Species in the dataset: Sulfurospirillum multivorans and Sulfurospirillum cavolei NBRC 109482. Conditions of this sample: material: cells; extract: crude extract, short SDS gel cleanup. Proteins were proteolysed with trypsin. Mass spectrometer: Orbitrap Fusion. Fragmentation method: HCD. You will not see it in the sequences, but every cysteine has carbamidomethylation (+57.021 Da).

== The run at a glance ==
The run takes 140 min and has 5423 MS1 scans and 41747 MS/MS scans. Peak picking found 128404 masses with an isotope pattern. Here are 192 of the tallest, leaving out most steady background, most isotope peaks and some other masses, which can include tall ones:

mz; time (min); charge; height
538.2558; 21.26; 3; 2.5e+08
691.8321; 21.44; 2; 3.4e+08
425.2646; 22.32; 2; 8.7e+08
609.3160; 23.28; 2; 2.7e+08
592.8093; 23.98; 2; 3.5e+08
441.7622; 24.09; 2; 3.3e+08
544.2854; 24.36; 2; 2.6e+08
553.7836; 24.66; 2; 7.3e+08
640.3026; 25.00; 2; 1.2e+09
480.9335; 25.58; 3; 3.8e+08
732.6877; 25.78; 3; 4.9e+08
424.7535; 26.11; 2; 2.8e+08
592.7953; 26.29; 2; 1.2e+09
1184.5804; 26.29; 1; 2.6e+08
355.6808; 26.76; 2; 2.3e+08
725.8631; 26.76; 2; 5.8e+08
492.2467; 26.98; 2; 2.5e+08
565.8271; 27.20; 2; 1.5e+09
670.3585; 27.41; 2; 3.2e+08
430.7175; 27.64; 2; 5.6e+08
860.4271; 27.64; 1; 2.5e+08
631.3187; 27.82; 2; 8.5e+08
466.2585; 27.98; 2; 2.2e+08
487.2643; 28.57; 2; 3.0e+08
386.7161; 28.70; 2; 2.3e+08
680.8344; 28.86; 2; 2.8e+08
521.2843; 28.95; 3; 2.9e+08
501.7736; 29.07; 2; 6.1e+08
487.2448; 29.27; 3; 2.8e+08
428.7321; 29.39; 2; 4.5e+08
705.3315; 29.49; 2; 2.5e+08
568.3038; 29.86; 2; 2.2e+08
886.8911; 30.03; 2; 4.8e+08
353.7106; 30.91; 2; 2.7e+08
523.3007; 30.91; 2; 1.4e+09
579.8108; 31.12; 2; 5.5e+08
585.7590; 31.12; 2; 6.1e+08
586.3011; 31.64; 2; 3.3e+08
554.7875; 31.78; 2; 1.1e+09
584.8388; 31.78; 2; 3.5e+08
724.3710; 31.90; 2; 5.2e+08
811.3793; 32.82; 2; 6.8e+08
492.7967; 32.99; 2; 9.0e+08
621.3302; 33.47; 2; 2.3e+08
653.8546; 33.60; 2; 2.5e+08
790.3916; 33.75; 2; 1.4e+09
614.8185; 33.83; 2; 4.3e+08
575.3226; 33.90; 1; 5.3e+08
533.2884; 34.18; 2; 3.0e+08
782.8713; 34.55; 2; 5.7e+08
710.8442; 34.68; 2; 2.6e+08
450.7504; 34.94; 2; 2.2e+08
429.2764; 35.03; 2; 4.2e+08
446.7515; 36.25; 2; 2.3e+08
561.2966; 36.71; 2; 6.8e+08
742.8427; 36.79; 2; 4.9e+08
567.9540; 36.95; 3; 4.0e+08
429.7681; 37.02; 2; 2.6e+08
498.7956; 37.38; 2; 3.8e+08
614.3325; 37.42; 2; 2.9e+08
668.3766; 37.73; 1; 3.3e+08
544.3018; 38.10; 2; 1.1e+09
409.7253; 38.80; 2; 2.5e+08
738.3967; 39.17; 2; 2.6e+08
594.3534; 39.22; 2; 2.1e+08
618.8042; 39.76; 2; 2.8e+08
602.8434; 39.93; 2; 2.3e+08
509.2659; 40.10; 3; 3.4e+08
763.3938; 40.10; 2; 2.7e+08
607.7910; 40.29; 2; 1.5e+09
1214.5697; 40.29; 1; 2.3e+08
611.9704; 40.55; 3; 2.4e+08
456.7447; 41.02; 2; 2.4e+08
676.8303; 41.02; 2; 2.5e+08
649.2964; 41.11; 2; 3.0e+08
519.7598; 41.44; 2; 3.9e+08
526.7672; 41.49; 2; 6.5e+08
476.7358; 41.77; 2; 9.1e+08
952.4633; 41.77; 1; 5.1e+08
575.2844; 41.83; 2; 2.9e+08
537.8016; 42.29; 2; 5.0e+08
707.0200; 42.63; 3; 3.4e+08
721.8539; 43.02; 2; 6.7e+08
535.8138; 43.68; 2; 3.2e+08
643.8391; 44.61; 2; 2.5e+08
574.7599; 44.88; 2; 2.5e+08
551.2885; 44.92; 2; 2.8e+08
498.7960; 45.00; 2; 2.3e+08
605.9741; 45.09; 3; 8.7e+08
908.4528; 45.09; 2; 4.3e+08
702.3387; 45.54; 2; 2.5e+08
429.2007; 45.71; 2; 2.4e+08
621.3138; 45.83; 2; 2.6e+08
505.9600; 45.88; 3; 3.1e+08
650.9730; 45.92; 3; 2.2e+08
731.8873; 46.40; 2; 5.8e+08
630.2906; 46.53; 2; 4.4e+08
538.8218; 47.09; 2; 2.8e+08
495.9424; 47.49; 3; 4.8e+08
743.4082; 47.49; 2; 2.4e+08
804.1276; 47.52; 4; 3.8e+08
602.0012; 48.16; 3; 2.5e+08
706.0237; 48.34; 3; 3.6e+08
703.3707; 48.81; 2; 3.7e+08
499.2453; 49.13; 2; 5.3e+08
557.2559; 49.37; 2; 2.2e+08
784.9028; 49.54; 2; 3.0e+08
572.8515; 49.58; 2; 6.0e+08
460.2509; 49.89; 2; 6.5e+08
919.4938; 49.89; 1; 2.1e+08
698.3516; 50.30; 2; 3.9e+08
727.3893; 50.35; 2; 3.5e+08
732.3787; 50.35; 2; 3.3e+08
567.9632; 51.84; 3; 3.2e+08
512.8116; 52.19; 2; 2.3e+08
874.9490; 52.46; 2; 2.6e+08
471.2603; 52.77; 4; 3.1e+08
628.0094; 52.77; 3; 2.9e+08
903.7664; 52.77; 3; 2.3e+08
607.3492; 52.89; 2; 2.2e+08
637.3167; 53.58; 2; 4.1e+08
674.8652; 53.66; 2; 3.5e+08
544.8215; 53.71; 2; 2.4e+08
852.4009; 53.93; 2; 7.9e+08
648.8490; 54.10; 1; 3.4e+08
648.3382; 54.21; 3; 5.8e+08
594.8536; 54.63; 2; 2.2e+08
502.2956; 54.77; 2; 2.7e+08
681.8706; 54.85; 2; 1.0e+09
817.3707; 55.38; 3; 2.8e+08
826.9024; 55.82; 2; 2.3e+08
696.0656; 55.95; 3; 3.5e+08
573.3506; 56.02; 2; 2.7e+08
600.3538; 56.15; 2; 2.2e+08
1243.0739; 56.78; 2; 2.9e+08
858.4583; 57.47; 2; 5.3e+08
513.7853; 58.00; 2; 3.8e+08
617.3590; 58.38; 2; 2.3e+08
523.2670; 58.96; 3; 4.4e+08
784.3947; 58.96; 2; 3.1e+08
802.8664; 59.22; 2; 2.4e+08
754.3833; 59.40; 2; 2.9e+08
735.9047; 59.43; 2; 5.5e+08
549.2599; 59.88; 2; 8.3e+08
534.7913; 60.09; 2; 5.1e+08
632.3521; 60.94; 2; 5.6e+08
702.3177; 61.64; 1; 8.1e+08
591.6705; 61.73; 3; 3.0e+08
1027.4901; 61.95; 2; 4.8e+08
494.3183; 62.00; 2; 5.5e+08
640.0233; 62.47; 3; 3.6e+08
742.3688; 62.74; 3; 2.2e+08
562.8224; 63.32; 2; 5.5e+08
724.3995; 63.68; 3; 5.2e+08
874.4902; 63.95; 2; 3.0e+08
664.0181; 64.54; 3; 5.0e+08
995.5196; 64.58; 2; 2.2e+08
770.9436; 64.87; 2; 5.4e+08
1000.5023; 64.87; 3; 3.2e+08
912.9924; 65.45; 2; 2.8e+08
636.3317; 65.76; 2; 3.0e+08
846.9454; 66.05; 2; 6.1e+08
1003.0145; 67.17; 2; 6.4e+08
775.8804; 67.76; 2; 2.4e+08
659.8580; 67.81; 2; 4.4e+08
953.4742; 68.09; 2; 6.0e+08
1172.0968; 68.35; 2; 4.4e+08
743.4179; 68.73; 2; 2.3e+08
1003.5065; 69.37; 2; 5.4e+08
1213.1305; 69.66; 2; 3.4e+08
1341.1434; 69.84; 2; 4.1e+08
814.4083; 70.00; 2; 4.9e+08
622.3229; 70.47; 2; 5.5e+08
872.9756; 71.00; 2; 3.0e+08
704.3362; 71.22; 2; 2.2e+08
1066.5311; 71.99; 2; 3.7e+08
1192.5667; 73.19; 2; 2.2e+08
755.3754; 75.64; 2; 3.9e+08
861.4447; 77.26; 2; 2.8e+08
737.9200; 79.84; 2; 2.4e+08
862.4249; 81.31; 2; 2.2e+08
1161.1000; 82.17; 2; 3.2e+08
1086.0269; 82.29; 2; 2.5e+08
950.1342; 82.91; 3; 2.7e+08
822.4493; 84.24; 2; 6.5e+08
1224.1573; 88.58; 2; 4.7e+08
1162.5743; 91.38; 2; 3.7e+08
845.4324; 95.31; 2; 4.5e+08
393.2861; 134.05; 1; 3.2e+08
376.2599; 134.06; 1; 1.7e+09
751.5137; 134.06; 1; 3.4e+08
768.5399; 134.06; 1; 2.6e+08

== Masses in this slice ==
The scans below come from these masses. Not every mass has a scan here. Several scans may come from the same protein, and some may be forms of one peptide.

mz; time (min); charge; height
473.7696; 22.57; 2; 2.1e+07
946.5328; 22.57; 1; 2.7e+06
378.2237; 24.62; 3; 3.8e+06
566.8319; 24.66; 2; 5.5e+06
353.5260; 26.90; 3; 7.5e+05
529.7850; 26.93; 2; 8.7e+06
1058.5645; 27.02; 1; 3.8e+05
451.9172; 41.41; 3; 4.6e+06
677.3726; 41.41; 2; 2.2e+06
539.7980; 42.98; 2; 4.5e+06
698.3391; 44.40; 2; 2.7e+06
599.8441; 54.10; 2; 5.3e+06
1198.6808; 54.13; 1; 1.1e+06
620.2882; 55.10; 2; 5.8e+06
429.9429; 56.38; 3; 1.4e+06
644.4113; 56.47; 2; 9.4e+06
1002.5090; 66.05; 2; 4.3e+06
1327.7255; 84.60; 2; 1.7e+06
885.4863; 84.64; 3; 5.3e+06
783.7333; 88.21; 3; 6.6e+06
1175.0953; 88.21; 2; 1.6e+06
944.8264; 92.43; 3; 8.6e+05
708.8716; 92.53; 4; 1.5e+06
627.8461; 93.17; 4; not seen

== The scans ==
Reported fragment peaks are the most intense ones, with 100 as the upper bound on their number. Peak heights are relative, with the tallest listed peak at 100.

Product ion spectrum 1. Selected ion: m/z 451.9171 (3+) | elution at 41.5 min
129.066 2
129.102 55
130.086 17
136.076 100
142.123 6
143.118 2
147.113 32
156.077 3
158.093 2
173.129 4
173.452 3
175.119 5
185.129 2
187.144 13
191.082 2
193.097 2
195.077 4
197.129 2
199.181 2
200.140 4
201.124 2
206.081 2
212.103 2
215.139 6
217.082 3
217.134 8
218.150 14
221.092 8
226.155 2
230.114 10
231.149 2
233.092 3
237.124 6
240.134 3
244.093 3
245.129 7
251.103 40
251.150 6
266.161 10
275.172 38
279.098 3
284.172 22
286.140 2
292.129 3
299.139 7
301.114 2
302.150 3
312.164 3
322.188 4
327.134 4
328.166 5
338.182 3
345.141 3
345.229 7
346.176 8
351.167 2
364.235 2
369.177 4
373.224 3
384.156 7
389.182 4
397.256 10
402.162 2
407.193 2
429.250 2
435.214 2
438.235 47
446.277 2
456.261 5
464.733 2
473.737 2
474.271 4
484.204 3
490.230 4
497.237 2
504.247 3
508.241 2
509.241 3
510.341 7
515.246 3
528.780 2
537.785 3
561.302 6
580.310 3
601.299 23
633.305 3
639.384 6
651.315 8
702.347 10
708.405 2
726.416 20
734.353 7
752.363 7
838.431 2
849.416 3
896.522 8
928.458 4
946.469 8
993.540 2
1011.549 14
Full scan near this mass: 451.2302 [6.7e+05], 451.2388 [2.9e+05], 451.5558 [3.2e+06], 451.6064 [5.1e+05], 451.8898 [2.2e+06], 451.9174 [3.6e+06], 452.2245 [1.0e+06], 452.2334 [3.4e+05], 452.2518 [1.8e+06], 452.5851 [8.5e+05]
Annotation: y1 147.113, y2 284.172, y3 397.256, y4 510.341, y5 639.384, y6 726.416, y8 896.522, y9 1011.549, b2 215.139, b5 515.246, y1-H2O 129.102, y1-NH3 130.086, y2-H2O 266.161, y6-H2O 708.405, y9-H2O 993.540, y10-H2O²⁺ 561.302, b2-H2O 197.129, b5-H2O 497.237, a2 187.144, int. DGL 286.140, int. QDG 301.114, int. TQD 345.141, int. IIH 364.235, int. TQDG 402.162
Assignment: ITQDGLSEIIHK
P(correct): 0.99
Other candidates: nothing close
Source protein: Chromosome-partitioning protein ParB (parB, A0AA86DYS5)
Probable second peptide in the scan: DYKPFTYYGAK/3 at m/z 451.56, with y2 218.150, y3 275.172, b2 279.098, b3 407.193, y4 438.235, b4 504.247, y5 601.299, b5 651.315, y6 702.347, b6 752.363, y7 849.416, y8 946.469

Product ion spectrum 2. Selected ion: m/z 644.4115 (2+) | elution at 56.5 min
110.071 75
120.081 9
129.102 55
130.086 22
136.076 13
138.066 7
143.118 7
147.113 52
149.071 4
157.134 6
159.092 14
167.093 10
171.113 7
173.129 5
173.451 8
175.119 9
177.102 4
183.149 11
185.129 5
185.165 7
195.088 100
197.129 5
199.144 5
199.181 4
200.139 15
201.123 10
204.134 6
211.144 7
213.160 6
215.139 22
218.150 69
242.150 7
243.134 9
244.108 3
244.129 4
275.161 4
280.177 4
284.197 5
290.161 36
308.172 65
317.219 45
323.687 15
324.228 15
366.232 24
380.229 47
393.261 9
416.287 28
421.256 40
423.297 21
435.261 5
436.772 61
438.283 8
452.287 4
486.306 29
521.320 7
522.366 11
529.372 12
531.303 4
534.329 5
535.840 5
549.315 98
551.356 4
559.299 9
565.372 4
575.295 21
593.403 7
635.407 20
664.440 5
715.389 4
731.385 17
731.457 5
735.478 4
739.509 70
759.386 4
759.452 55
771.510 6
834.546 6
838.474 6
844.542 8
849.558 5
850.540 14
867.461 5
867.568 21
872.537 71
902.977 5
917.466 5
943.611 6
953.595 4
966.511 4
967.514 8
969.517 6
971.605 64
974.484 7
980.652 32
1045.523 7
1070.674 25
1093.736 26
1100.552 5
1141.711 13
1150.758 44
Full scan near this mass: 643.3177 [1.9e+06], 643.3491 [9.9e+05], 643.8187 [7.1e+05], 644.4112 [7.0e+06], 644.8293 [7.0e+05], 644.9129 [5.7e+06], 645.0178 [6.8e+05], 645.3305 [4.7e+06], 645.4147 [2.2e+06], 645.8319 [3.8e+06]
Annotation: y1 147.113, y2 218.150, y3 317.219, y4 416.287, y5 529.372, y7 739.509, y8 867.568, y9 980.652, y10 1093.736, y11 1150.758, b2 195.088, b3 308.172, b4 421.256, b5 549.315, b6²⁺ 323.687, b7 759.452, b7²⁺ 380.229, b8 872.537, b8²⁺ 436.772, b9 971.605, b9²⁺ 486.306, b10 1070.674, b10²⁺ 535.840, b11 1141.711, y1-H2O 129.102, y1-NH3 130.086, y2-H2O 200.139, y2-NH3 201.123, y8-NH3 850.540, b3-H2O 290.161, b5-H2O 531.303, b9-H2O 953.595, a2 167.093, a3 280.177, a4 393.261, a5 521.320, a7 731.457, a8 844.542, a9 943.611, p-H2O²⁺ 635.407, int. GL-CO 143.118, int. GL 171.113, int. PI-CO 183.149, int. IV-CO 185.165, int. VV 199.144, int. PI 211.144, int. IV 213.160, int. LQ 242.150, int. GLL 284.197, int. PII 324.228, int. PIIV 423.297, int. LLQP 452.287, int. PIIVV 522.366, int. PIIVVA 593.403, imm(H) 110.071
Assignment: HGLLQPIIVVAK
P(correct): 0.99
Other candidates: nothing close
Source protein: Chromosome-partitioning protein ParB (parB, A0AA86DYS5)

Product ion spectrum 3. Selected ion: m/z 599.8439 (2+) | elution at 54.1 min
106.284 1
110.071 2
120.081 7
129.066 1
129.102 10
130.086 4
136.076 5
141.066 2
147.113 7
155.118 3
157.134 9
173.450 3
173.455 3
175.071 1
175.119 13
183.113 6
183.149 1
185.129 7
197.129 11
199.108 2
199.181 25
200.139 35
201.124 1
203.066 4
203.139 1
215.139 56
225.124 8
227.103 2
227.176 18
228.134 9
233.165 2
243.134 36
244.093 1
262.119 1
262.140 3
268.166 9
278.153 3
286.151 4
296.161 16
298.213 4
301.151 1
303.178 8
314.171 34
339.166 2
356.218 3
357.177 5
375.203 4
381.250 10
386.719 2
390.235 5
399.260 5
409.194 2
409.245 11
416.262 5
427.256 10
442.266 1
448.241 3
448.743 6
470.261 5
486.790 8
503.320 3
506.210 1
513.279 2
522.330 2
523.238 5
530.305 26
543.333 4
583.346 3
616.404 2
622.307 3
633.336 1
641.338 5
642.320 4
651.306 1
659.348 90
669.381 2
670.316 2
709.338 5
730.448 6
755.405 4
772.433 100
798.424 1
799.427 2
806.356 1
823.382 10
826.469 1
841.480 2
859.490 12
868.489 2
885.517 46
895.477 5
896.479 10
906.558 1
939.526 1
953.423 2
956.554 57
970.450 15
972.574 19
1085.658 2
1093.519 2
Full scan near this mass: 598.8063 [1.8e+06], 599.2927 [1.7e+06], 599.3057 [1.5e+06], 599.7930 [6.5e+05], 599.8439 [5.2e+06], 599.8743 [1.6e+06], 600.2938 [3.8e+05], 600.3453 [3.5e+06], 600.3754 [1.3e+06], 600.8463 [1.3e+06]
Annotation: y1 175.119, y2 303.178, y3 416.262, y4 530.305, y5 659.348, y6 772.433, y6²⁺ 386.719, y7 885.517, y8 956.554, b2 243.134, b3 314.171, b4 427.256, b6 669.381, y2-NH3 286.151, y4-NH3 513.279, y5-H2O 641.338, y5-NH3 642.320, y6-NH3 755.405, y7-NH3 868.489, y8-NH3 939.526, b2-H2O 225.124, b3-H2O 296.161, b4-H2O 409.245, b5-H2O 522.330, a2 215.139, a4 399.260, int. LA-CO 157.134, int. LA 185.129, int. LI-CO 199.181, int. NI-CO 200.139, int. LI 227.176, int. NI 228.134, int. EN 244.093, int. LAL 298.213, int. IEN-H2O 339.166, int. LIE 356.218, int. IEN 357.177, int. LIEN 470.261
Assignment: ELALIENIQR
P(correct): 0.99
Other candidates: nothing close
Source protein: Chromosome-partitioning protein ParB (parB, A0AA86DYS5)

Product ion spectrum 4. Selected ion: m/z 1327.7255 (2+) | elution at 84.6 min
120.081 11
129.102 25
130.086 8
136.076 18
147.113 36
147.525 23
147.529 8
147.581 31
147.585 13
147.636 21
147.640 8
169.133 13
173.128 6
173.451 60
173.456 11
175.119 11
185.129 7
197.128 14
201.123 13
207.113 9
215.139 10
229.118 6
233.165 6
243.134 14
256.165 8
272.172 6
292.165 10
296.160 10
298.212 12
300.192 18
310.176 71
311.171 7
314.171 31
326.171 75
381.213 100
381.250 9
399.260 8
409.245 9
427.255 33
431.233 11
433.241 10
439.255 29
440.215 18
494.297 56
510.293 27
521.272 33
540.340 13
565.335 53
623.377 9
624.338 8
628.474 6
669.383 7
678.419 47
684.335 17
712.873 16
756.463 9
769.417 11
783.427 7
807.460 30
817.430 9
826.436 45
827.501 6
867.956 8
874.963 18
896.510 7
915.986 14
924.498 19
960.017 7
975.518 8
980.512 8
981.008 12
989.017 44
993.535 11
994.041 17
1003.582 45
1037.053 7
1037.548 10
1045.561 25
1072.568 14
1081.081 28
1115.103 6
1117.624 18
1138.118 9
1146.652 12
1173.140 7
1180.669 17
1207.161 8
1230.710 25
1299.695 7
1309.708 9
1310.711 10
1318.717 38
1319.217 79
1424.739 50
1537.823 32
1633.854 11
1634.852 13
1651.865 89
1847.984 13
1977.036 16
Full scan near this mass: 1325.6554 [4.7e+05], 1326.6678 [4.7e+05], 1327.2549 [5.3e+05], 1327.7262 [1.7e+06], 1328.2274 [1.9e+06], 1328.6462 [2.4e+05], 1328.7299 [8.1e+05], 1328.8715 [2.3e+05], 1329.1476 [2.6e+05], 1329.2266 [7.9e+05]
Relative to scan 3, this peptide measures about 1455.76 Da heavier. Recurring here: that scan's b2, b3, b4 and b6.
Annotation: y1 147.113, y2 310.176, y3 381.213, y4 494.297, y5 565.335, y6 678.419, y7 807.460, y9 1003.582, y10 1117.624, y11 1230.710, y17²⁺ 993.535, b2 243.134, b3 314.171, b4 427.255, b5 540.340, b6 669.383, b7 783.427, b8 896.510, b10 1180.669, b11 1309.708, b12 1424.739, b12²⁺ 712.873, b13 1537.823, b13²⁺ 769.417, b14 1651.865, b14²⁺ 826.436, b15²⁺ 874.963, b16 1847.984, b16²⁺ 924.498, b17 1977.036, b17²⁺ 989.017, b18²⁺ 1045.561, b19²⁺ 1081.081, b21²⁺ 1173.140, y1-H2O 129.102, y1-NH3 130.086, y2-H2O 292.165, b3-H2O 296.160, b4-H2O 409.245, b14-H2O 1633.854, b14-NH3 1634.852, b14-H2O²⁺ 817.430, b16-NH3²⁺ 915.986, b17-NH3²⁺ 980.512, b18-NH3²⁺ 1037.053, b19-NH3²⁺ 1072.568, a2 215.139, a4 399.260, p-H2O²⁺ 1318.717, p-NH3²⁺ 1319.217, int. PV-CO 169.133, int. LA 185.129, int. PV 197.128, int. DL-CO 201.123, int. DL 229.118, int. AIA 256.165, int. LAL 298.212, int. NPV 311.171, int. PVE 326.171, int. PVEL 439.255, int. DLNP 440.215, int. PVELA 510.293, int. PVELAI 623.377, imm(Y) 136.076, b17-NH3²⁺+i 981.008, y17²⁺+i 994.041, b18-NH3²⁺+i 1037.548, b11+i 1310.711
Assignment: ELALIENIQREDLNPVELAIAYK
P(correct): 0.99
Other candidates: nothing close
Source protein: Chromosome-partitioning protein ParB (parB, A0AA86DYS5)

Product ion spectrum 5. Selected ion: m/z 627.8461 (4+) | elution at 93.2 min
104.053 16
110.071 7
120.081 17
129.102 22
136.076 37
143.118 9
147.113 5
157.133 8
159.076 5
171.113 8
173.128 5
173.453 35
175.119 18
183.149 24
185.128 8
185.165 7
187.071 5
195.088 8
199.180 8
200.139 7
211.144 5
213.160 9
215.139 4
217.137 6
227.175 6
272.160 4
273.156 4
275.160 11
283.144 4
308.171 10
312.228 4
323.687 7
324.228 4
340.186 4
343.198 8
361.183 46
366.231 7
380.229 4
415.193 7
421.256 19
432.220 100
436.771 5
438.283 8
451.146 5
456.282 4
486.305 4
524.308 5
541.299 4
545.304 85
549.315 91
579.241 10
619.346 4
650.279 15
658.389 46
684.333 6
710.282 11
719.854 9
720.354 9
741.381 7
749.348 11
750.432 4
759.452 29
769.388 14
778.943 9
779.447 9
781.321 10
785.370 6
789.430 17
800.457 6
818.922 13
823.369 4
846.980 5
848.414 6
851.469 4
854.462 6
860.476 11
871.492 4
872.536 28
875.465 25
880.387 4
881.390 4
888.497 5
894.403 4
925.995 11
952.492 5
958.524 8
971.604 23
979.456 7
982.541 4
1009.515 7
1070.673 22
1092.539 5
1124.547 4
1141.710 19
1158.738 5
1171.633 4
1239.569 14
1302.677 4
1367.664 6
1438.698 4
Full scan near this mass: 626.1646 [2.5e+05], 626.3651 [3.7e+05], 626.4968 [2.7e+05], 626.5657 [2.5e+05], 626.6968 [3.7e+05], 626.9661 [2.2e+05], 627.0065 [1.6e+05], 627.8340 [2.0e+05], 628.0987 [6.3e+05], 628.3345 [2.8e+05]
Against scan 2, this peptide measures about 1220.55 Da heavier. Shared peaks include that scan's b7, b7²⁺, b8, b8²⁺, b9, b9²⁺, b10 and b11. Shifted by that mass: scan 2's y1 to 1367.664 (y12 here), y2 to 1438.698 (y13 here).
Annotation: y1 175.119, y3 361.183, y4 432.220, y5 545.304, y5²⁺ 273.156, y6 658.389, y7 789.430, y8 952.492, y9 1009.515, y10 1124.547, y11 1239.569, y12 1367.664, y12²⁺ 684.333, y13 1438.698, y13²⁺ 719.854, y14²⁺ 769.388, y15²⁺ 818.922, y16²⁺ 875.465, b2 195.088, b3 308.171, b4 421.256, b5 549.315, b5²⁺ 275.160, b6²⁺ 323.687, b7 759.452, b7²⁺ 380.229, b8 872.536, b8²⁺ 436.771, b9 971.604, b9²⁺ 486.305, b10 1070.673, b11 1141.710, b14²⁺ 750.432, b15²⁺ 778.943, b16²⁺ 860.476, b17²⁺ 925.995, b18²⁺ 982.541, y4-NH3 415.193, b16-H2O²⁺ 851.469, int. GL-CO 143.118, int. LA-CO 157.133, int. GE-CO 159.076, int. GL 171.113, int. PI-CO 183.149, int. LA 185.128, int. IV-CO 185.165, int. GE 187.071, int. LL-CO 199.180, int. AK 200.139, int. PI 211.144, int. IV 213.160, int. LL 227.175, int. IVV 312.228, int. PII 324.228, int. DDGY 451.146, imm(M) 104.053, imm(H) 110.071, imm(Y) 136.076, y13²⁺+i 720.354, b15²⁺+i 779.447
Assignment: HGLLQPIIVVAKDDGYMLLAGER
P(correct): 0.99
Other candidates: nothing close
Source protein: Chromosome-partitioning protein ParB (parB, A0AA86DYS5)

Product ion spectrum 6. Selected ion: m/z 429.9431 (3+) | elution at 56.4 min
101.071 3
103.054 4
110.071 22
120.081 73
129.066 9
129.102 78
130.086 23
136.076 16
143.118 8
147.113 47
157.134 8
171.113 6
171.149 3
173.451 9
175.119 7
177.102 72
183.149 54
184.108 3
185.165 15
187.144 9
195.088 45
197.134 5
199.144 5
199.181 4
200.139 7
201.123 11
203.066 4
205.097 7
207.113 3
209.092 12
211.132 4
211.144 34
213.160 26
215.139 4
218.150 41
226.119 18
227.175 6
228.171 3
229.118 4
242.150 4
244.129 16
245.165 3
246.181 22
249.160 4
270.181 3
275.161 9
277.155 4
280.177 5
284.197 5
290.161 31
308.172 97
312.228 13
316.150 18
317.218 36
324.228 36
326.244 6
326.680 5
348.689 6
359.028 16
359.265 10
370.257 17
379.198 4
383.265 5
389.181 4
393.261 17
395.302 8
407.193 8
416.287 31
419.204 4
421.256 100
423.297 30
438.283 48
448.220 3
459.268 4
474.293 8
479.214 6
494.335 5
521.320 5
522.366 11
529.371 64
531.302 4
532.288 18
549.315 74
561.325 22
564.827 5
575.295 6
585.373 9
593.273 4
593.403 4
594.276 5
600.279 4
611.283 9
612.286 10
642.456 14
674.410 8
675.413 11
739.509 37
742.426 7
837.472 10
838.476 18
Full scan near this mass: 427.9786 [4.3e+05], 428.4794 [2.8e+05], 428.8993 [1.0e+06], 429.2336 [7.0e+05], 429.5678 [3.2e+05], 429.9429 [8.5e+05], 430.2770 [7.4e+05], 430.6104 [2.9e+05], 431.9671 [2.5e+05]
Same neutral mass as scan 2, at another charge and at about the same time. Recurring here: scan 2's b4, b5, y1, y2, y3, y4, y5 and y7.
Annotation: y1 147.113, y2 218.150, y3 317.218, y4 416.287, y5 529.371, y6 642.456, y7 739.509, y7²⁺ 370.257, b2 195.088, b3 308.172, b4 421.256, b4²⁺ 211.132, b5 549.315, b5²⁺ 275.161, y1-H2O 129.102, y1-NH3 130.086, y2-H2O 200.139, y2-NH3 201.123, b3-H2O 290.161, b5-H2O 531.302, b5-NH3 532.288, b7-NH3 742.426, a3 280.177, a4 393.261, a5 521.320, int. GL-CO 143.118, int. GL 171.113, int. VV-CO 171.149, int. PI-CO 183.149, int. IV-CO 185.165, int. VV 199.144, int. LL-CO 199.181, int. PI 211.144, int. IV 213.160, int. QP 226.119, int. LL 227.175, int. LQ 242.150, int. VVA 270.181, int. GLL 284.197, int. IVV 312.228, int. PII 324.228, int. IIV 326.244, int. IVVA 383.265, int. PIIV 423.297, int. PIIVV 522.366, int. PIIVVA 593.403, imm(Q) 101.071, imm(H) 110.071
Assignment: HGLLQPIIVVAK
P(correct): 0.99
Other candidates: nothing close
Source protein: Chromosome-partitioning protein ParB (parB, A0AA86DYS5)
Probable second peptide in the scan: GFDKYLSDIVK/3 at m/z 428.90, with b2 205.097, y2 246.181, y3 359.265, b4 448.220, y4 474.293, y5 561.325, b5 611.283, y6 674.410, y7 837.472

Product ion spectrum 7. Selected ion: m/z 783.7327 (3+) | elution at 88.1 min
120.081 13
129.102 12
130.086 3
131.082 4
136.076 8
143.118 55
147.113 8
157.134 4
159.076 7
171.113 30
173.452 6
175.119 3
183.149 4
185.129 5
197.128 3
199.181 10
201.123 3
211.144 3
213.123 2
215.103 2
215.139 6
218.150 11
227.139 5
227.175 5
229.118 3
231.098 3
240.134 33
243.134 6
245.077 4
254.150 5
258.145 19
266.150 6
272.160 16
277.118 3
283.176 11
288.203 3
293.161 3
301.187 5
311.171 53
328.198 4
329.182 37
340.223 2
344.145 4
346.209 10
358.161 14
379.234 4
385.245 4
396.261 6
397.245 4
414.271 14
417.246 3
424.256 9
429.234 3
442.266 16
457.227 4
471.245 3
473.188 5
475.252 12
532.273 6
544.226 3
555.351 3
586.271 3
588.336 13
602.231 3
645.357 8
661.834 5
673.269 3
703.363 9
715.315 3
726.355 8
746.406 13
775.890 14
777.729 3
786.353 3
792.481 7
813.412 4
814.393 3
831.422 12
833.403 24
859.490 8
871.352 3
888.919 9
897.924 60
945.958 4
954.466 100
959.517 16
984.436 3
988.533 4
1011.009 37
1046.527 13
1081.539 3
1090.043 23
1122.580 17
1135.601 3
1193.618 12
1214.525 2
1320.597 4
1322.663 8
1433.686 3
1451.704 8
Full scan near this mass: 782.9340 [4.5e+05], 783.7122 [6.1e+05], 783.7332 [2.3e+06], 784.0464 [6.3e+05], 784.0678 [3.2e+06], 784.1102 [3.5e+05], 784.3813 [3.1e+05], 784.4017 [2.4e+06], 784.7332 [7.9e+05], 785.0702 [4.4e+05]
Annotation: y1 147.113, y2 218.150, y3 346.209, y4 475.252, y5 588.336, y6 703.363, y7 831.422, y8 959.517, y9 1122.580, y10 1193.618, y11 1322.663, y11²⁺ 661.834, y12 1451.704, y12²⁺ 726.355, y13²⁺ 775.890, y14²⁺ 833.403, y15²⁺ 897.924, y16²⁺ 954.466, y17²⁺ 1011.009, y18²⁺ 1046.527, y19²⁺ 1090.043, b2 171.113, b3 258.145, b4 329.182, b5 442.266, b6 555.351, y1-H2O 129.102, y1-NH3 130.086, y2-NH3 201.123, y3-H2O 328.198, y7-H2O 813.412, y7-NH3 814.393, y12-H2O 1433.686, y15-H2O²⁺ 888.919, y16-NH3²⁺ 945.958, y19-NH3²⁺ 1081.539, b3-H2O 240.134, b4-H2O 311.171, b5-H2O 424.256, a2 143.118, a4 301.187, a5 414.271, p-H2O³⁺ 777.729, int. SA-CO 131.082, int. AI-CO 157.134, int. SA 159.076, int. AI 185.129, int. II-CO 199.181, int. DV 215.103, int. IE-CO 215.139, int. II 227.175, int. VE 229.118, int. IE 243.134, int. ED 245.077, int. LSA-H2O 254.150, int. LSA 272.160, int. EDV 344.145, int. IED 358.161, int. LSAI 385.245, int. IEDV 457.227, int. IIED 471.245, int. EDVE 473.188, imm(Y) 136.076
Assignment: GLSAIIEDVEEAYKQDIEQAK
P(correct): 0.99
Other candidates: nothing close
Source protein: Chromosome-partitioning protein ParB (parB, A0AA86DYS5)

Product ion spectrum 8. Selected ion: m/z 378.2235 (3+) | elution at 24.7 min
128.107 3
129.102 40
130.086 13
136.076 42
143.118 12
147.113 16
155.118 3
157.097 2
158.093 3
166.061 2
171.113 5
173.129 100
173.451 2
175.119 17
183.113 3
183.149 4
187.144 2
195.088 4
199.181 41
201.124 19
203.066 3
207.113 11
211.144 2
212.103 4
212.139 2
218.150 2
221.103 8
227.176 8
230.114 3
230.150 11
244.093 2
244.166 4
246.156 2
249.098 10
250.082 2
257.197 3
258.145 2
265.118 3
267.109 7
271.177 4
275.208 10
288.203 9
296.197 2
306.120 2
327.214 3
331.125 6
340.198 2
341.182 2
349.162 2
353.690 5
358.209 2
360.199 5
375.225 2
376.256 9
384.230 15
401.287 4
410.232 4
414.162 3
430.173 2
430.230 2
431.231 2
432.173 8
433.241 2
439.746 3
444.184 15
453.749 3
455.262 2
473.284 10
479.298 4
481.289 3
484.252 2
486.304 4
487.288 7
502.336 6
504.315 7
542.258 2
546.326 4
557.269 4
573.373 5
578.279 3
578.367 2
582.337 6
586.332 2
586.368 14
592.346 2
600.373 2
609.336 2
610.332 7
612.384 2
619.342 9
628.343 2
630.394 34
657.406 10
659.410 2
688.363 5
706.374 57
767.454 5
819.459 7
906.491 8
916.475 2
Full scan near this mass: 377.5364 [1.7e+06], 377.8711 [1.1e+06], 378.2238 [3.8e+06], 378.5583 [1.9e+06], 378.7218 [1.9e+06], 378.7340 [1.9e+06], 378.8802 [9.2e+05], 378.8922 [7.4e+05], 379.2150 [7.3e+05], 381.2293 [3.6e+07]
Annotation: y1 147.113, y2 275.208, y3 376.256, y4 504.315, y5 619.342, y6 706.374, y6²⁺ 353.690, y7 819.459, y7²⁺ 410.232, y8 906.491, y8²⁺ 453.749, b2 227.176, y1-H2O 129.102, y1-NH3 130.086, y2-H2O 257.197, y4-H2O 486.304, y4-NH3 487.288, y6-H2O 688.363, b3-H2O 296.197, a2 199.181, int. SDQ 331.125, int. QTK-H2O 340.198, int. QTK 358.209, int. SDQT 432.173
Assignment: LLSLSDQTKK
P(correct): 0.99
Other candidates: nothing close
Source protein: Chromosome-partitioning protein ParB (parB, A0AA86DYS5)

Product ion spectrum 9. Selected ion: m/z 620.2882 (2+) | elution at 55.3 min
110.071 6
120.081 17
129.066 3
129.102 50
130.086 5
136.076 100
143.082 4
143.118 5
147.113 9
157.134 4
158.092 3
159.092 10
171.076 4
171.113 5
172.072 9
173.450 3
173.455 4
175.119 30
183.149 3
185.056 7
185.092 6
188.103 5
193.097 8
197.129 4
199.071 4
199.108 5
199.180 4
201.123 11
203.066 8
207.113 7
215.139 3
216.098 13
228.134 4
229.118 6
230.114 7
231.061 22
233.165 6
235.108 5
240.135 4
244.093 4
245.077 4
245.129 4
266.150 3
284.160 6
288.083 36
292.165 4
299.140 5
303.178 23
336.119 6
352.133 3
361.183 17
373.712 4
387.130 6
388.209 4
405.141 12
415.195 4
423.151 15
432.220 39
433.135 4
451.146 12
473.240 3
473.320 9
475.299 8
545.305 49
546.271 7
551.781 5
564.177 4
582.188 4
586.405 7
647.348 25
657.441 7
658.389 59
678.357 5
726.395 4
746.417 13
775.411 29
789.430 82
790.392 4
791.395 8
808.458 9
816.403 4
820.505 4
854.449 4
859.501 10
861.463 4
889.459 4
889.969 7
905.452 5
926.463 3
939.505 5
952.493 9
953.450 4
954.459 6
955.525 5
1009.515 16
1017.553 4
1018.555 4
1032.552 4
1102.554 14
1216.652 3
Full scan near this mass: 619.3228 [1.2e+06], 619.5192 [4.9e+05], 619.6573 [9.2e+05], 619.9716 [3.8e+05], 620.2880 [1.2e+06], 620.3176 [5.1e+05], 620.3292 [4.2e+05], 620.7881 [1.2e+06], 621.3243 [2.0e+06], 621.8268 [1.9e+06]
Relative to scan 5, the neutral mass is about 1268.79 Da lighter. The peaks in common include that scan's y1, y3, y4, y5, y6, y7, y8 and y9.
Annotation: y1 175.119, y3 361.183, y4 432.220, y5 545.305, y6 658.389, y7 789.430, y8 952.493, y9 1009.515, b2 231.061, b3 288.083, b4 451.146, b5 582.188, y1-NH3 158.092, y4-NH3 415.195, b4-H2O 433.135, b5-H2O 564.177, a2 203.066, a4 423.151, int. AG 129.066, int. DGY 336.119, int. GYM 352.133, imm(Y) 136.076
Assignment: DDGYMLLAGER
P(correct): 0.99
Other candidates: nothing close
Source protein: Chromosome-partitioning protein ParB (parB, A0AA86DYS5)
Probable second peptide in the scan: M[Oxidation]REIPFYKPFIDQR/3 at m/z 619.32, with y2 303.178, b4 546.271, y5 678.357, y6 775.411, b6 790.392, b7 953.450

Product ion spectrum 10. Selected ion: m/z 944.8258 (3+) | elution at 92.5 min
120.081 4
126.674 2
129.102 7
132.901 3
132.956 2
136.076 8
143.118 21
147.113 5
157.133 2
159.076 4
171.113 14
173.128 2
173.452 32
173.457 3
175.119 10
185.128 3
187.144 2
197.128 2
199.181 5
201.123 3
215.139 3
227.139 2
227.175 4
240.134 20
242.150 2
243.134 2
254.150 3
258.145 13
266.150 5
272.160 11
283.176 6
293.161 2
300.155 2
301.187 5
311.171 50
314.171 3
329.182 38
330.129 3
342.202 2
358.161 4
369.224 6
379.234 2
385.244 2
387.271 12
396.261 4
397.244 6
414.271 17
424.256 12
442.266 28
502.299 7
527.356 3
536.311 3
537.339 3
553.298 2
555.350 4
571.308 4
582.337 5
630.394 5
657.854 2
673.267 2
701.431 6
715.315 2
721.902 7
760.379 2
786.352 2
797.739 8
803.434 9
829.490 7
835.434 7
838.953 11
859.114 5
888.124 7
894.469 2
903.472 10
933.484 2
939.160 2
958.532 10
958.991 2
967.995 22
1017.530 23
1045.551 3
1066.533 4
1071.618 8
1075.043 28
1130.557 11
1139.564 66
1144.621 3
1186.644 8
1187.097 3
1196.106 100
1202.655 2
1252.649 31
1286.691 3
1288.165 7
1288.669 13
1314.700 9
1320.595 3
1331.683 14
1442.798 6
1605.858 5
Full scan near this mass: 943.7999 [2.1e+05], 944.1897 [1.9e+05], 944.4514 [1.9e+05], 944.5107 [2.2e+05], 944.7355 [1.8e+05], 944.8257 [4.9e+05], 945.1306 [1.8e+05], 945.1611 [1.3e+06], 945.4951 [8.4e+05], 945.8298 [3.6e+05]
Against scan 7, the neutral mass is about 483.28 Da heavier. Shared peaks include that scan's b2, b3, b4, b5 and b6. Moved by the same mass: scan 7's y1 to 630.394 (y5 here), y2 to 701.431 (y6 here), y3 to 829.490 (y7 here), y4 to 958.532 (y8 here), y5 to 1071.618 (y9 here).
Annotation: y1 175.119, y3 387.271, y4 502.299, y5 630.394, y6 701.431, y7 829.490, y8 958.532, y9 1071.618, y9²⁺ 536.311, y10 1186.644, y11 1314.700, y11²⁺ 657.854, y12 1442.798, y12²⁺ 721.902, y13 1605.858, y13²⁺ 803.434, y14²⁺ 838.953, y15²⁺ 903.472, y16²⁺ 967.995, y17²⁺ 1017.530, y18²⁺ 1075.043, y19²⁺ 1139.564, y20²⁺ 1196.106, y21²⁺ 1252.649, y22²⁺ 1288.165, y22³⁺ 859.114, y23²⁺ 1331.683, y23³⁺ 888.124, b2 171.113, b3 258.145, b4 329.182, b5 442.266, b6 555.350, b19²⁺ 1066.533, y15-H2O²⁺ 894.469, y16-H2O²⁺ 958.991, y19-H2O²⁺ 1130.557, y20-H2O²⁺ 1187.097, b3-H2O 240.134, b4-H2O 311.171, b5-H2O 424.256, b6-H2O 537.339, a2 143.118, a4 301.187, a5 414.271, a6 527.356, int. AI-CO 157.133, int. SA 159.076, int. LS-CO 173.128, int. AI 185.128, int. II-CO 199.181, int. LS 201.123, int. IE-CO 215.139, int. II 227.175, int. IE 243.134, int. LSA-H2O 254.150, int. LSA 272.160, int. EEA 330.129, int. IED 358.161, int. LSAI 385.244, imm(Y) 136.076, y22²⁺+i 1288.669
Assignment: GLSAIIEDVEEAYKQDIEQAKDLVR
P(correct): 0.99
Other candidates: nothing close
Source protein: Chromosome-partitioning protein ParB (parB, A0AA86DYS5)

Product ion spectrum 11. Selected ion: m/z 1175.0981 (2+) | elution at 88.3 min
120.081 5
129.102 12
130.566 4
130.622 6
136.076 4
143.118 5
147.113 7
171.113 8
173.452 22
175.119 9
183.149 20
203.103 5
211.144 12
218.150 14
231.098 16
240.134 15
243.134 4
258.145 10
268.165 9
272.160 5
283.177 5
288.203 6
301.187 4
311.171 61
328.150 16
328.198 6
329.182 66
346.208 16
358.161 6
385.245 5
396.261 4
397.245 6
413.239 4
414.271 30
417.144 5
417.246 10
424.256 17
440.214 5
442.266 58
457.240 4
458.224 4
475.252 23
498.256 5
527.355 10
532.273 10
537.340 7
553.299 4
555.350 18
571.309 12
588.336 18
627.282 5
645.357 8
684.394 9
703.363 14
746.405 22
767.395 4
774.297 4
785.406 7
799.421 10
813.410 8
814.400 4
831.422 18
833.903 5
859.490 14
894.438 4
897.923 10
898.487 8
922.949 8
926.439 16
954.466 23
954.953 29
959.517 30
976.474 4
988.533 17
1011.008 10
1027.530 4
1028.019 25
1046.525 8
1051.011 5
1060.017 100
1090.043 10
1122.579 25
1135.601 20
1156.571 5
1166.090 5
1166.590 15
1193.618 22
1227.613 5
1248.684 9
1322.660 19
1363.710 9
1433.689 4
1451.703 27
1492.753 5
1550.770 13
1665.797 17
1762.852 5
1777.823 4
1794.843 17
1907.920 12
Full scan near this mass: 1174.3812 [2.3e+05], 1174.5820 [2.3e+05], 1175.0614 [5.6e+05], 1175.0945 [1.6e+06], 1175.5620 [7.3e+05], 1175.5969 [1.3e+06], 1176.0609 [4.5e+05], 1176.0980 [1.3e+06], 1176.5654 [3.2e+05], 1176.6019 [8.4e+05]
The same neutral mass as scan 7, in a different charge state and at about the same time. The peaks in common include scan 7's y10, y11, y12, y15²⁺, y16²⁺, y17²⁺, y18²⁺ and y19²⁺.
Annotation: y1 147.113, y2 218.150, y3 346.208, y4 475.252, y5 588.336, y6 703.363, y7 831.422, y8 959.517, y9 1122.579, y10 1193.618, y11 1322.660, y12 1451.703, y13 1550.770, y14 1665.797, y15 1794.843, y15²⁺ 897.923, y16 1907.920, y16²⁺ 954.466, y17²⁺ 1011.008, y18²⁺ 1046.525, y19²⁺ 1090.043, b2 171.113, b3 258.145, b4 329.182, b5 442.266, b6 555.350, b7 684.394, b8 799.421, b9 898.487, b10 1027.530, b11 1156.571, b12 1227.613, y1-H2O 129.102, y3-H2O 328.198, y4-H2O 457.240, y4-NH3 458.224, y5-NH3 571.309, y7-H2O 813.410, y7-NH3 814.400, y12-H2O 1433.689, y15-NH3 1777.823, b3-H2O 240.134, b4-H2O 311.171, b5-H2O 424.256, b6-H2O 537.340, a2 143.118, a4 301.187, a5 414.271, a6 527.355, p-H2O²⁺ 1166.090, p-NH3²⁺ 1166.590, int. IE 243.134, int. LSA 272.160, int. IED 358.161, int. LSAI 385.245, imm(Y) 136.076
Assignment: GLSAIIEDVEEAYKQDIEQAK
P(correct): 0.99
Other candidates: nothing close
Source protein: Chromosome-partitioning protein ParB (parB, A0AA86DYS5)
Probable second peptide in the scan: TEPIGPM[Oxidation]DEDLFELTLDEIR/2 at m/z 1175.07, with y1 175.119, b2 231.098, y2 288.203, b3 328.150, y3 417.246, b5 498.256, y4 532.273, y5 645.357, y6 746.405, y7 859.490, y8 988.533, y9 1135.601, y10 1248.684, y11 1363.710, y12 1492.753

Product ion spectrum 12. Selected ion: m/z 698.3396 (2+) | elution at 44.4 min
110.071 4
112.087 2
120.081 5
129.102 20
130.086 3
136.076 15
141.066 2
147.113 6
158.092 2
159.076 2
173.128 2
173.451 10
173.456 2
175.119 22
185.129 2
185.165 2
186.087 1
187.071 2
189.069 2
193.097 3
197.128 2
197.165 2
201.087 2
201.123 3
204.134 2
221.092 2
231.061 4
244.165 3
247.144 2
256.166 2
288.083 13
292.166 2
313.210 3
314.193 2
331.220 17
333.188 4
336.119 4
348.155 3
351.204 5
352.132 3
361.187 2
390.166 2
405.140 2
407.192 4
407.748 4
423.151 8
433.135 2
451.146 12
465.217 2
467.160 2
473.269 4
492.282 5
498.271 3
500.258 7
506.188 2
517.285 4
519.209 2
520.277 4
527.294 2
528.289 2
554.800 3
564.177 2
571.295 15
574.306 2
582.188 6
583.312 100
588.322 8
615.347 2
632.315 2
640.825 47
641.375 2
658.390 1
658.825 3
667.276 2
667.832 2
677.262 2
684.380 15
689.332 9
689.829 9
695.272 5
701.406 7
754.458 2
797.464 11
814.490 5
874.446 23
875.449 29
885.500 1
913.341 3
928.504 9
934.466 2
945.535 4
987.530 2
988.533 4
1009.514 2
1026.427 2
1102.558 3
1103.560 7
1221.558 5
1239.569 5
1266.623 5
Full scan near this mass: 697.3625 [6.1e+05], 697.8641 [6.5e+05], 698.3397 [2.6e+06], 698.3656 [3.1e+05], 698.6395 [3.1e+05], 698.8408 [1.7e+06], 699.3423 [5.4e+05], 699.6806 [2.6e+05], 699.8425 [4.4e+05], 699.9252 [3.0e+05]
Against scan 9, this peptide measures about 156.10 Da heavier. The peaks in common include scan 9's b2, b3, b4, b5 and y1. Moved by the same mass: that scan's y3 to 517.285 (y4 here), y4 to 588.322 (y5 here), y5 to 701.406 (y6 here), y6 to 814.490 (y7 here), y7 to 945.535 (y8 here).
Annotation: y1 175.119, y2 331.220, y4 517.285, y5 588.322, y6 701.406, y6²⁺ 351.204, y7 814.490, y7²⁺ 407.748, y8 945.535, y8²⁺ 473.269, y9²⁺ 554.800, y10²⁺ 583.312, y11²⁺ 640.825, b2 231.061, b3 288.083, b4 451.146, b5 582.188, b6 695.272, b11 1221.558, y1-NH3 158.092, y2-H2O 313.210, y2-NH3 314.193, y4-NH3 500.258, y5-NH3 571.295, y6-NH3 684.380, y7-NH3 797.464, y8-NH3 928.504, y10-H2O²⁺ 574.306, y11-NH3²⁺ 632.315, b4-H2O 433.135, b5-H2O 564.177, b6-H2O 677.262, a4 423.151, a6 667.276, p-H2O²⁺ 689.332, p-NH3²⁺ 689.829, int. GE-CO 159.076, int. LA 185.129, int. GE 187.071, int. GY-CO 193.097, int. GY 221.092, int. DGY 336.119, int. GYM 352.132, int. GYML 465.217, int. DGYM 467.160, imm(R-NH3) 112.087, imm(Y) 136.076
Assignment: DDGYMLLAGERR
P(correct): 0.99
Other candidates: nothing close
Source protein: Chromosome-partitioning protein ParB (parB, A0AA86DYS5)

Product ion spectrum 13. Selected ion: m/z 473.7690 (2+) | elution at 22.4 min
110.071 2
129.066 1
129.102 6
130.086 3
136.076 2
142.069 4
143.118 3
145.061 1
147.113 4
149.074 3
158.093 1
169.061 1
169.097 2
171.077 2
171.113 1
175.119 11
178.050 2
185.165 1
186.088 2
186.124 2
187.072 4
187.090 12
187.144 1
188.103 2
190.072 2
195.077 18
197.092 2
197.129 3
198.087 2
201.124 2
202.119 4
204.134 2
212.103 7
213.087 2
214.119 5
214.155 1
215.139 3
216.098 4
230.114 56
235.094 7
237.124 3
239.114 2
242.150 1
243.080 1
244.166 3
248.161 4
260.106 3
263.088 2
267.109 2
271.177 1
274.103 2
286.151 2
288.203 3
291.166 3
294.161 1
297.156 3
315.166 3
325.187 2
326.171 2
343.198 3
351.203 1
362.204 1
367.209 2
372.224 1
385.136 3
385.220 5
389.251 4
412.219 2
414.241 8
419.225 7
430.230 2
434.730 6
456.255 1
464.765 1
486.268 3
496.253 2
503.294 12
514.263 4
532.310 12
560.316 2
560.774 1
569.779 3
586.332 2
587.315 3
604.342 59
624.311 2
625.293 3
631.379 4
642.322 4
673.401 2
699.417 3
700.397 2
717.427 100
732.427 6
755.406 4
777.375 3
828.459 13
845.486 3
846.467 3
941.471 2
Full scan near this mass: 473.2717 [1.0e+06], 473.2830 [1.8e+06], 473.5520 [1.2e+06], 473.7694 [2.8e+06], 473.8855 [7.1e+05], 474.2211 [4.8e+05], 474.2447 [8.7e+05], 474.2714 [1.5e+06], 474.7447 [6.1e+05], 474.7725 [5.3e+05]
Annotation: y1 175.119, y2 288.203, y3 389.251, y4 503.294, y5 604.342, y6 717.427, y7 845.486, b2 230.114, b3 343.198, y1-NH3 158.093, y2-NH3 271.177, y3-NH3 372.224, y4-NH3 486.268, y5-H2O 586.332, y5-NH3 587.315, y5-NH3²⁺ 294.161, y6-H2O 699.417, y6-NH3 700.397, y7-NH3 828.459, y7-H2O²⁺ 414.241, b2-H2O 212.103, b2-NH3 213.087, b3-H2O 325.187, b3-NH3 326.171, a2 202.119, p-H2O²⁺ 464.765, int. IT-CO 187.144, int. TN-CO 188.103, int. IT-H2O 197.129, int. TN-H2O 198.087, int. QI-CO 214.155, int. IT 215.139, int. TN 216.098, int. QI 242.150, int. ITNT 430.230
Assignment: TQITNTIR
P(correct): 0.99
Other candidates: nothing close
Source protein: Chromosome-partitioning protein ParB (parB, A0AA86DYS5)
Probable second peptide in the scan: VNTVLGASGK/2 at m/z 473.27, with y1 147.113, y2 204.134, b2 214.119, y3 291.166, b3 315.166, y4 362.204, y5 419.225, y6 532.310, y7 631.379, y8 732.427, y9 846.467

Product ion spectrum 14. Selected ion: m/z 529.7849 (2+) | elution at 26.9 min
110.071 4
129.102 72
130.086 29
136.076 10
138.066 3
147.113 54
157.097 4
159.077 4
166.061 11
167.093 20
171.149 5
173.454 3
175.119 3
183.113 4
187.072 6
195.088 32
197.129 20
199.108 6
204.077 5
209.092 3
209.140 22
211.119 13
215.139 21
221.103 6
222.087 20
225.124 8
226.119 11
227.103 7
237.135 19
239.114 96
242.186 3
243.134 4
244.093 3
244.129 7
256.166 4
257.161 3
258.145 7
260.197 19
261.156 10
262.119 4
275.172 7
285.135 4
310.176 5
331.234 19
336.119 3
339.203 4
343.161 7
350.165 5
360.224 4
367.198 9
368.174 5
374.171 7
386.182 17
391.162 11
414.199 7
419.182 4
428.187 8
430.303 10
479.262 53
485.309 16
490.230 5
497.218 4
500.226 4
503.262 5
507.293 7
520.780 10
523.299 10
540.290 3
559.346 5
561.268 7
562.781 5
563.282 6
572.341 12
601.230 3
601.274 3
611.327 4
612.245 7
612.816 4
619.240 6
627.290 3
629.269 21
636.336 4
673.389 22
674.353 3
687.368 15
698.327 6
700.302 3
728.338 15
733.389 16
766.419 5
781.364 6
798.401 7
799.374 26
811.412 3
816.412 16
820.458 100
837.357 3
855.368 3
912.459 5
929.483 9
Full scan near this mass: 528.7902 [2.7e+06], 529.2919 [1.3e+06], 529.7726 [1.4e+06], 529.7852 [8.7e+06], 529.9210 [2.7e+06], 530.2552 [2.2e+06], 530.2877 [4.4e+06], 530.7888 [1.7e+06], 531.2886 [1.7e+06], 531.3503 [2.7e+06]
Annotation: y1 147.113, y2 260.197, y3 331.234, y4 430.303, y5 559.346, y6 673.389, y7 820.458, y8²⁺ 479.262, b2 239.114, b3 386.182, b4 500.226, b5 629.269, b6 728.338, b7 799.374, b8 912.459, y1-H2O 129.102, y1-NH3 130.086, y2-H2O 242.186, b2-H2O 221.103, b3-H2O 368.174, b5-NH3 612.245, b7-H2O 781.364, a2 211.119, a5 601.274, p-H2O²⁺ 520.780, int. NE 244.093, int. FN 262.119, int. HF 285.135, int. NEV 343.161, int. FNE 391.162, int. NEVA 414.199, int. FNEV 490.230, imm(H) 110.071
Assignment: THFNEVALK
P(correct): 0.99
Other candidates: nothing close
Source protein: Chromosome-partitioning protein ParB (parB, A0AA86DYS5)
Probable second peptide in the scan: ELEDSPIQK/2 at m/z 529.77, with b2 243.134, y2 275.172, y4 485.309, y5 572.341, y6 687.368, y7 816.412

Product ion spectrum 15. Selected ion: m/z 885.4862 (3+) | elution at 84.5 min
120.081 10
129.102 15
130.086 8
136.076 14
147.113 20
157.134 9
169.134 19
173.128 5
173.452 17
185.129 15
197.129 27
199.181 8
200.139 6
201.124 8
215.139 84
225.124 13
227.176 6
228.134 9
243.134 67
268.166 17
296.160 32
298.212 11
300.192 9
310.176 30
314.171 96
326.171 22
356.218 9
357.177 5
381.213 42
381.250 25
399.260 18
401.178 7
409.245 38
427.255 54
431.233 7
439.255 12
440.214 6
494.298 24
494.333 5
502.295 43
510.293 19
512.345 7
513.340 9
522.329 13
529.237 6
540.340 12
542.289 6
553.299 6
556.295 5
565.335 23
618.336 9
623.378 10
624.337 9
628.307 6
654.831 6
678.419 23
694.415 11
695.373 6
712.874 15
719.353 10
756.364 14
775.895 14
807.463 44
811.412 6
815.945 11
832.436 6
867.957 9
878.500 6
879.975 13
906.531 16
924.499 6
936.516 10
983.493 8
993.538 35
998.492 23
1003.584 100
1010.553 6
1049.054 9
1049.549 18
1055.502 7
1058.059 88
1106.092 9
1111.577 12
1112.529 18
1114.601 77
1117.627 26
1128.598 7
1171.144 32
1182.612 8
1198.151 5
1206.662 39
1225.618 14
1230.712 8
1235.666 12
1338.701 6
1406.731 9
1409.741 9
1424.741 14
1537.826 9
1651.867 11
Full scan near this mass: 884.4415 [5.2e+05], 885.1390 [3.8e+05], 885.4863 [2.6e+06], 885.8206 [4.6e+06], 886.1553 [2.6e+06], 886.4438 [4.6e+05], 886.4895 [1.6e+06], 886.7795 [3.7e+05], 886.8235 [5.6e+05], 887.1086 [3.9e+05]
The same neutral mass as scan 4, at another charge and at about the same time. The peaks in common include that scan's y4, y5, y6, y7, y9, y10, y11 and y17²⁺.
Annotation: y1 147.113, y2 310.176, y3 381.213, y4 494.298, y5 565.335, y6 678.419, y7 807.463, y8 906.531, y9 1003.584, y9²⁺ 502.295, y10 1117.627, y11 1230.712, y14²⁺ 815.945, y15²⁺ 879.975, y16²⁺ 936.516, y17²⁺ 993.538, y18²⁺ 1058.059, y19²⁺ 1114.601, y20²⁺ 1171.144, y21²⁺ 1206.662, b2 243.134, b3 314.171, b4 427.255, b5 540.340, b12 1424.741, b12²⁺ 712.874, b13 1537.826, b14 1651.867, b16²⁺ 924.499, y1-H2O 129.102, y1-NH3 130.086, y18-H2O²⁺ 1049.054, y18-NH3²⁺ 1049.549, y19-NH3²⁺ 1106.092, y21-NH3²⁺ 1198.151, b2-H2O 225.124, b3-H2O 296.160, b4-H2O 409.245, b5-H2O 522.329, b8-H2O 878.500, b12-H2O 1406.731, a2 215.139, a4 399.260, a5 512.345, int. LA-CO 157.134, int. PV-CO 169.134, int. LA 185.129, int. PV 197.129, int. LI-CO 199.181, int. NI-CO 200.139, int. LI 227.176, int. NI 228.134, int. LAL 298.212, int. PVE 326.171, int. LIE 356.218, int. IEN 357.177, int. RED 401.178, int. PVEL 439.255, int. DLNP 440.214, int. PVELA 510.293, int. QRED 529.237, int. PVELAI 623.378, imm(Y) 136.076
Assignment: ELALIENIQREDLNPVELAIAYK
P(correct): 0.99
Other candidates: nothing close
Source protein: Chromosome-partitioning protein ParB (parB, A0AA86DYS5)

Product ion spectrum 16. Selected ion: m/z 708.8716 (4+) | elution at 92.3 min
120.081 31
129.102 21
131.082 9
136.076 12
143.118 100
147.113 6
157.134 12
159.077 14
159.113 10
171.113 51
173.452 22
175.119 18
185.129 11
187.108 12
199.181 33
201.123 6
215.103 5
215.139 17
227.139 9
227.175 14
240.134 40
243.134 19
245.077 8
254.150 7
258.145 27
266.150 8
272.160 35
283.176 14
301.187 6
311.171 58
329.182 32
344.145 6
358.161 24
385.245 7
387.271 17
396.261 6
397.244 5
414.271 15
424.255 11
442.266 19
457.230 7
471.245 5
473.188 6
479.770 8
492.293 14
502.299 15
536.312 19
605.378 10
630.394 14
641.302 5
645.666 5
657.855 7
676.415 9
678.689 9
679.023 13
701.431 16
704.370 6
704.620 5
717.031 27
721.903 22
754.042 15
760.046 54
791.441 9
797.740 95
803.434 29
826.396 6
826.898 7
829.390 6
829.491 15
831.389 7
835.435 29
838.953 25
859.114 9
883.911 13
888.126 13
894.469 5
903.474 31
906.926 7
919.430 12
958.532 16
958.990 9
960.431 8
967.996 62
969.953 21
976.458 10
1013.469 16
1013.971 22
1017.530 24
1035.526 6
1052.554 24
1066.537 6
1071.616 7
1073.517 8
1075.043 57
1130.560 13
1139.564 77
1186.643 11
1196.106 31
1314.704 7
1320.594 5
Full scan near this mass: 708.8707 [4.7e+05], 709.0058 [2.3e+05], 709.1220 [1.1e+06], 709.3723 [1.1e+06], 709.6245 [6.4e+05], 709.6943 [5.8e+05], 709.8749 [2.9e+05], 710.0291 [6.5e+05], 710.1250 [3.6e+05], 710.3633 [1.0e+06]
Same neutral mass as scan 10, at another charge and at about the same time. The peaks in common include that scan's y15²⁺, y16²⁺, y17²⁺, y18²⁺, y19²⁺, y20²⁺, y22³⁺ and y23³⁺.
Annotation: y1 175.119, y3 387.271, y4 502.299, y5 630.394, y6 701.431, y7 829.491, y8 958.532, y8²⁺ 479.770, y9 1071.616, y9²⁺ 536.312, y10 1186.643, y11 1314.704, y11²⁺ 657.855, y12²⁺ 721.903, y13²⁺ 803.434, y14²⁺ 838.953, y15²⁺ 903.474, y16²⁺ 967.996, y16³⁺ 645.666, y17²⁺ 1017.530, y17³⁺ 678.689, y18²⁺ 1075.043, y18³⁺ 717.031, y19²⁺ 1139.564, y19³⁺ 760.046, y20²⁺ 1196.106, y20³⁺ 797.740, y21³⁺ 835.435, y22³⁺ 859.114, y23³⁺ 888.126, b2 171.113, b3 258.145, b4 329.182, b5 442.266, y15-H2O²⁺ 894.469, y16-H2O²⁺ 958.990, y19-H2O²⁺ 1130.560, b3-H2O 240.134, b4-H2O 311.171, b5-H2O 424.255, a2 143.118, a4 301.187, a5 414.271, p-H2O⁴⁺ 704.370, p-NH3⁴⁺ 704.620, int. SA-CO 131.082, int. AI-CO 157.134, int. SA 159.077, int. AI 185.129, int. DV-CO 187.108, int. II-CO 199.181, int. LS 201.123, int. DV 215.103, int. IE-CO 215.139, int. II 227.175, int. IE 243.134, int. ED 245.077, int. LSA-H2O 254.150, int. LSA 272.160, int. EDV 344.145, int. IED 358.161, int. LSAI 385.245, int. IEDV 457.230, int. IIED 471.245, int. EDVE 473.188, imm(Y) 136.076, y17³⁺+i 679.023
Assignment: GLSAIIEDVEEAYKQDIEQAKDLVR
P(correct): 0.99
Other candidates: nothing close
Source protein: Chromosome-partitioning protein ParB (parB, A0AA86DYS5)
Probable second peptide in the scan: MVNQELNFVFNDAIAFVR/3 at m/z 709.70, with y4 492.293, y5 605.378, y6 676.415, y7 791.441, b7 829.390, b8 976.458, y9 1052.554

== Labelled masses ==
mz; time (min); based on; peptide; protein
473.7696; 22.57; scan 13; TQITNTIR; parB
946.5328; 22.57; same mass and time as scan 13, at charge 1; TQITNTIR; parB
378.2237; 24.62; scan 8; LLSLSDQTKK; parB
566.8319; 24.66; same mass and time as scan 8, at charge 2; LLSLSDQTKK; parB
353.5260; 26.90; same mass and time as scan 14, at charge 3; THFNEVALK; parB
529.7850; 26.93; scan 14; THFNEVALK; parB
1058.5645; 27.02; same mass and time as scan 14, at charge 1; THFNEVALK; parB
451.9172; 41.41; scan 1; ITQDGLSEIIHK; parB
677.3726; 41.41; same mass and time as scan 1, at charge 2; ITQDGLSEIIHK; parB
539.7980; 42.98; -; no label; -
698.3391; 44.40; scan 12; DDGYMLLAGERR; parB
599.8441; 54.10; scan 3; ELALIENIQR; parB
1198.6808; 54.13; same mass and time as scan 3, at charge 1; ELALIENIQR; parB
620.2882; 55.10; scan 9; DDGYMLLAGER; parB
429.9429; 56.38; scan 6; HGLLQPIIVVAK; parB
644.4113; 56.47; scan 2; HGLLQPIIVVAK; parB
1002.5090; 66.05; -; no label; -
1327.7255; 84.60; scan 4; ELALIENIQREDLNPVELAIAYK; parB
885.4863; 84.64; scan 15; ELALIENIQREDLNPVELAIAYK; parB
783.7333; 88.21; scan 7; GLSAIIEDVEEAYKQDIEQAK; parB
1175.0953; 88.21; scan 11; GLSAIIEDVEEAYKQDIEQAK; parB
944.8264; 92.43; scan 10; GLSAIIEDVEEAYKQDIEQAKDLVR; parB
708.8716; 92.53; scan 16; GLSAIIEDVEEAYKQDIEQAKDLVR; parB
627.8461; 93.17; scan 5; HGLLQPIIVVAKDDGYMLLAGER; parB

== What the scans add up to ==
- Scans 1, 2, 3, 4, 5, 6, 7, 8, 9, 10, 11, 12, 13, 14, 15 and 16: 12 peptides of Chromosome-partitioning protein ParB (parB, A0AA86DYS5). These scans cover residues 10-34, 50-58, 67-90, 116-138, 146-157 and 160-177 of its 285 residues.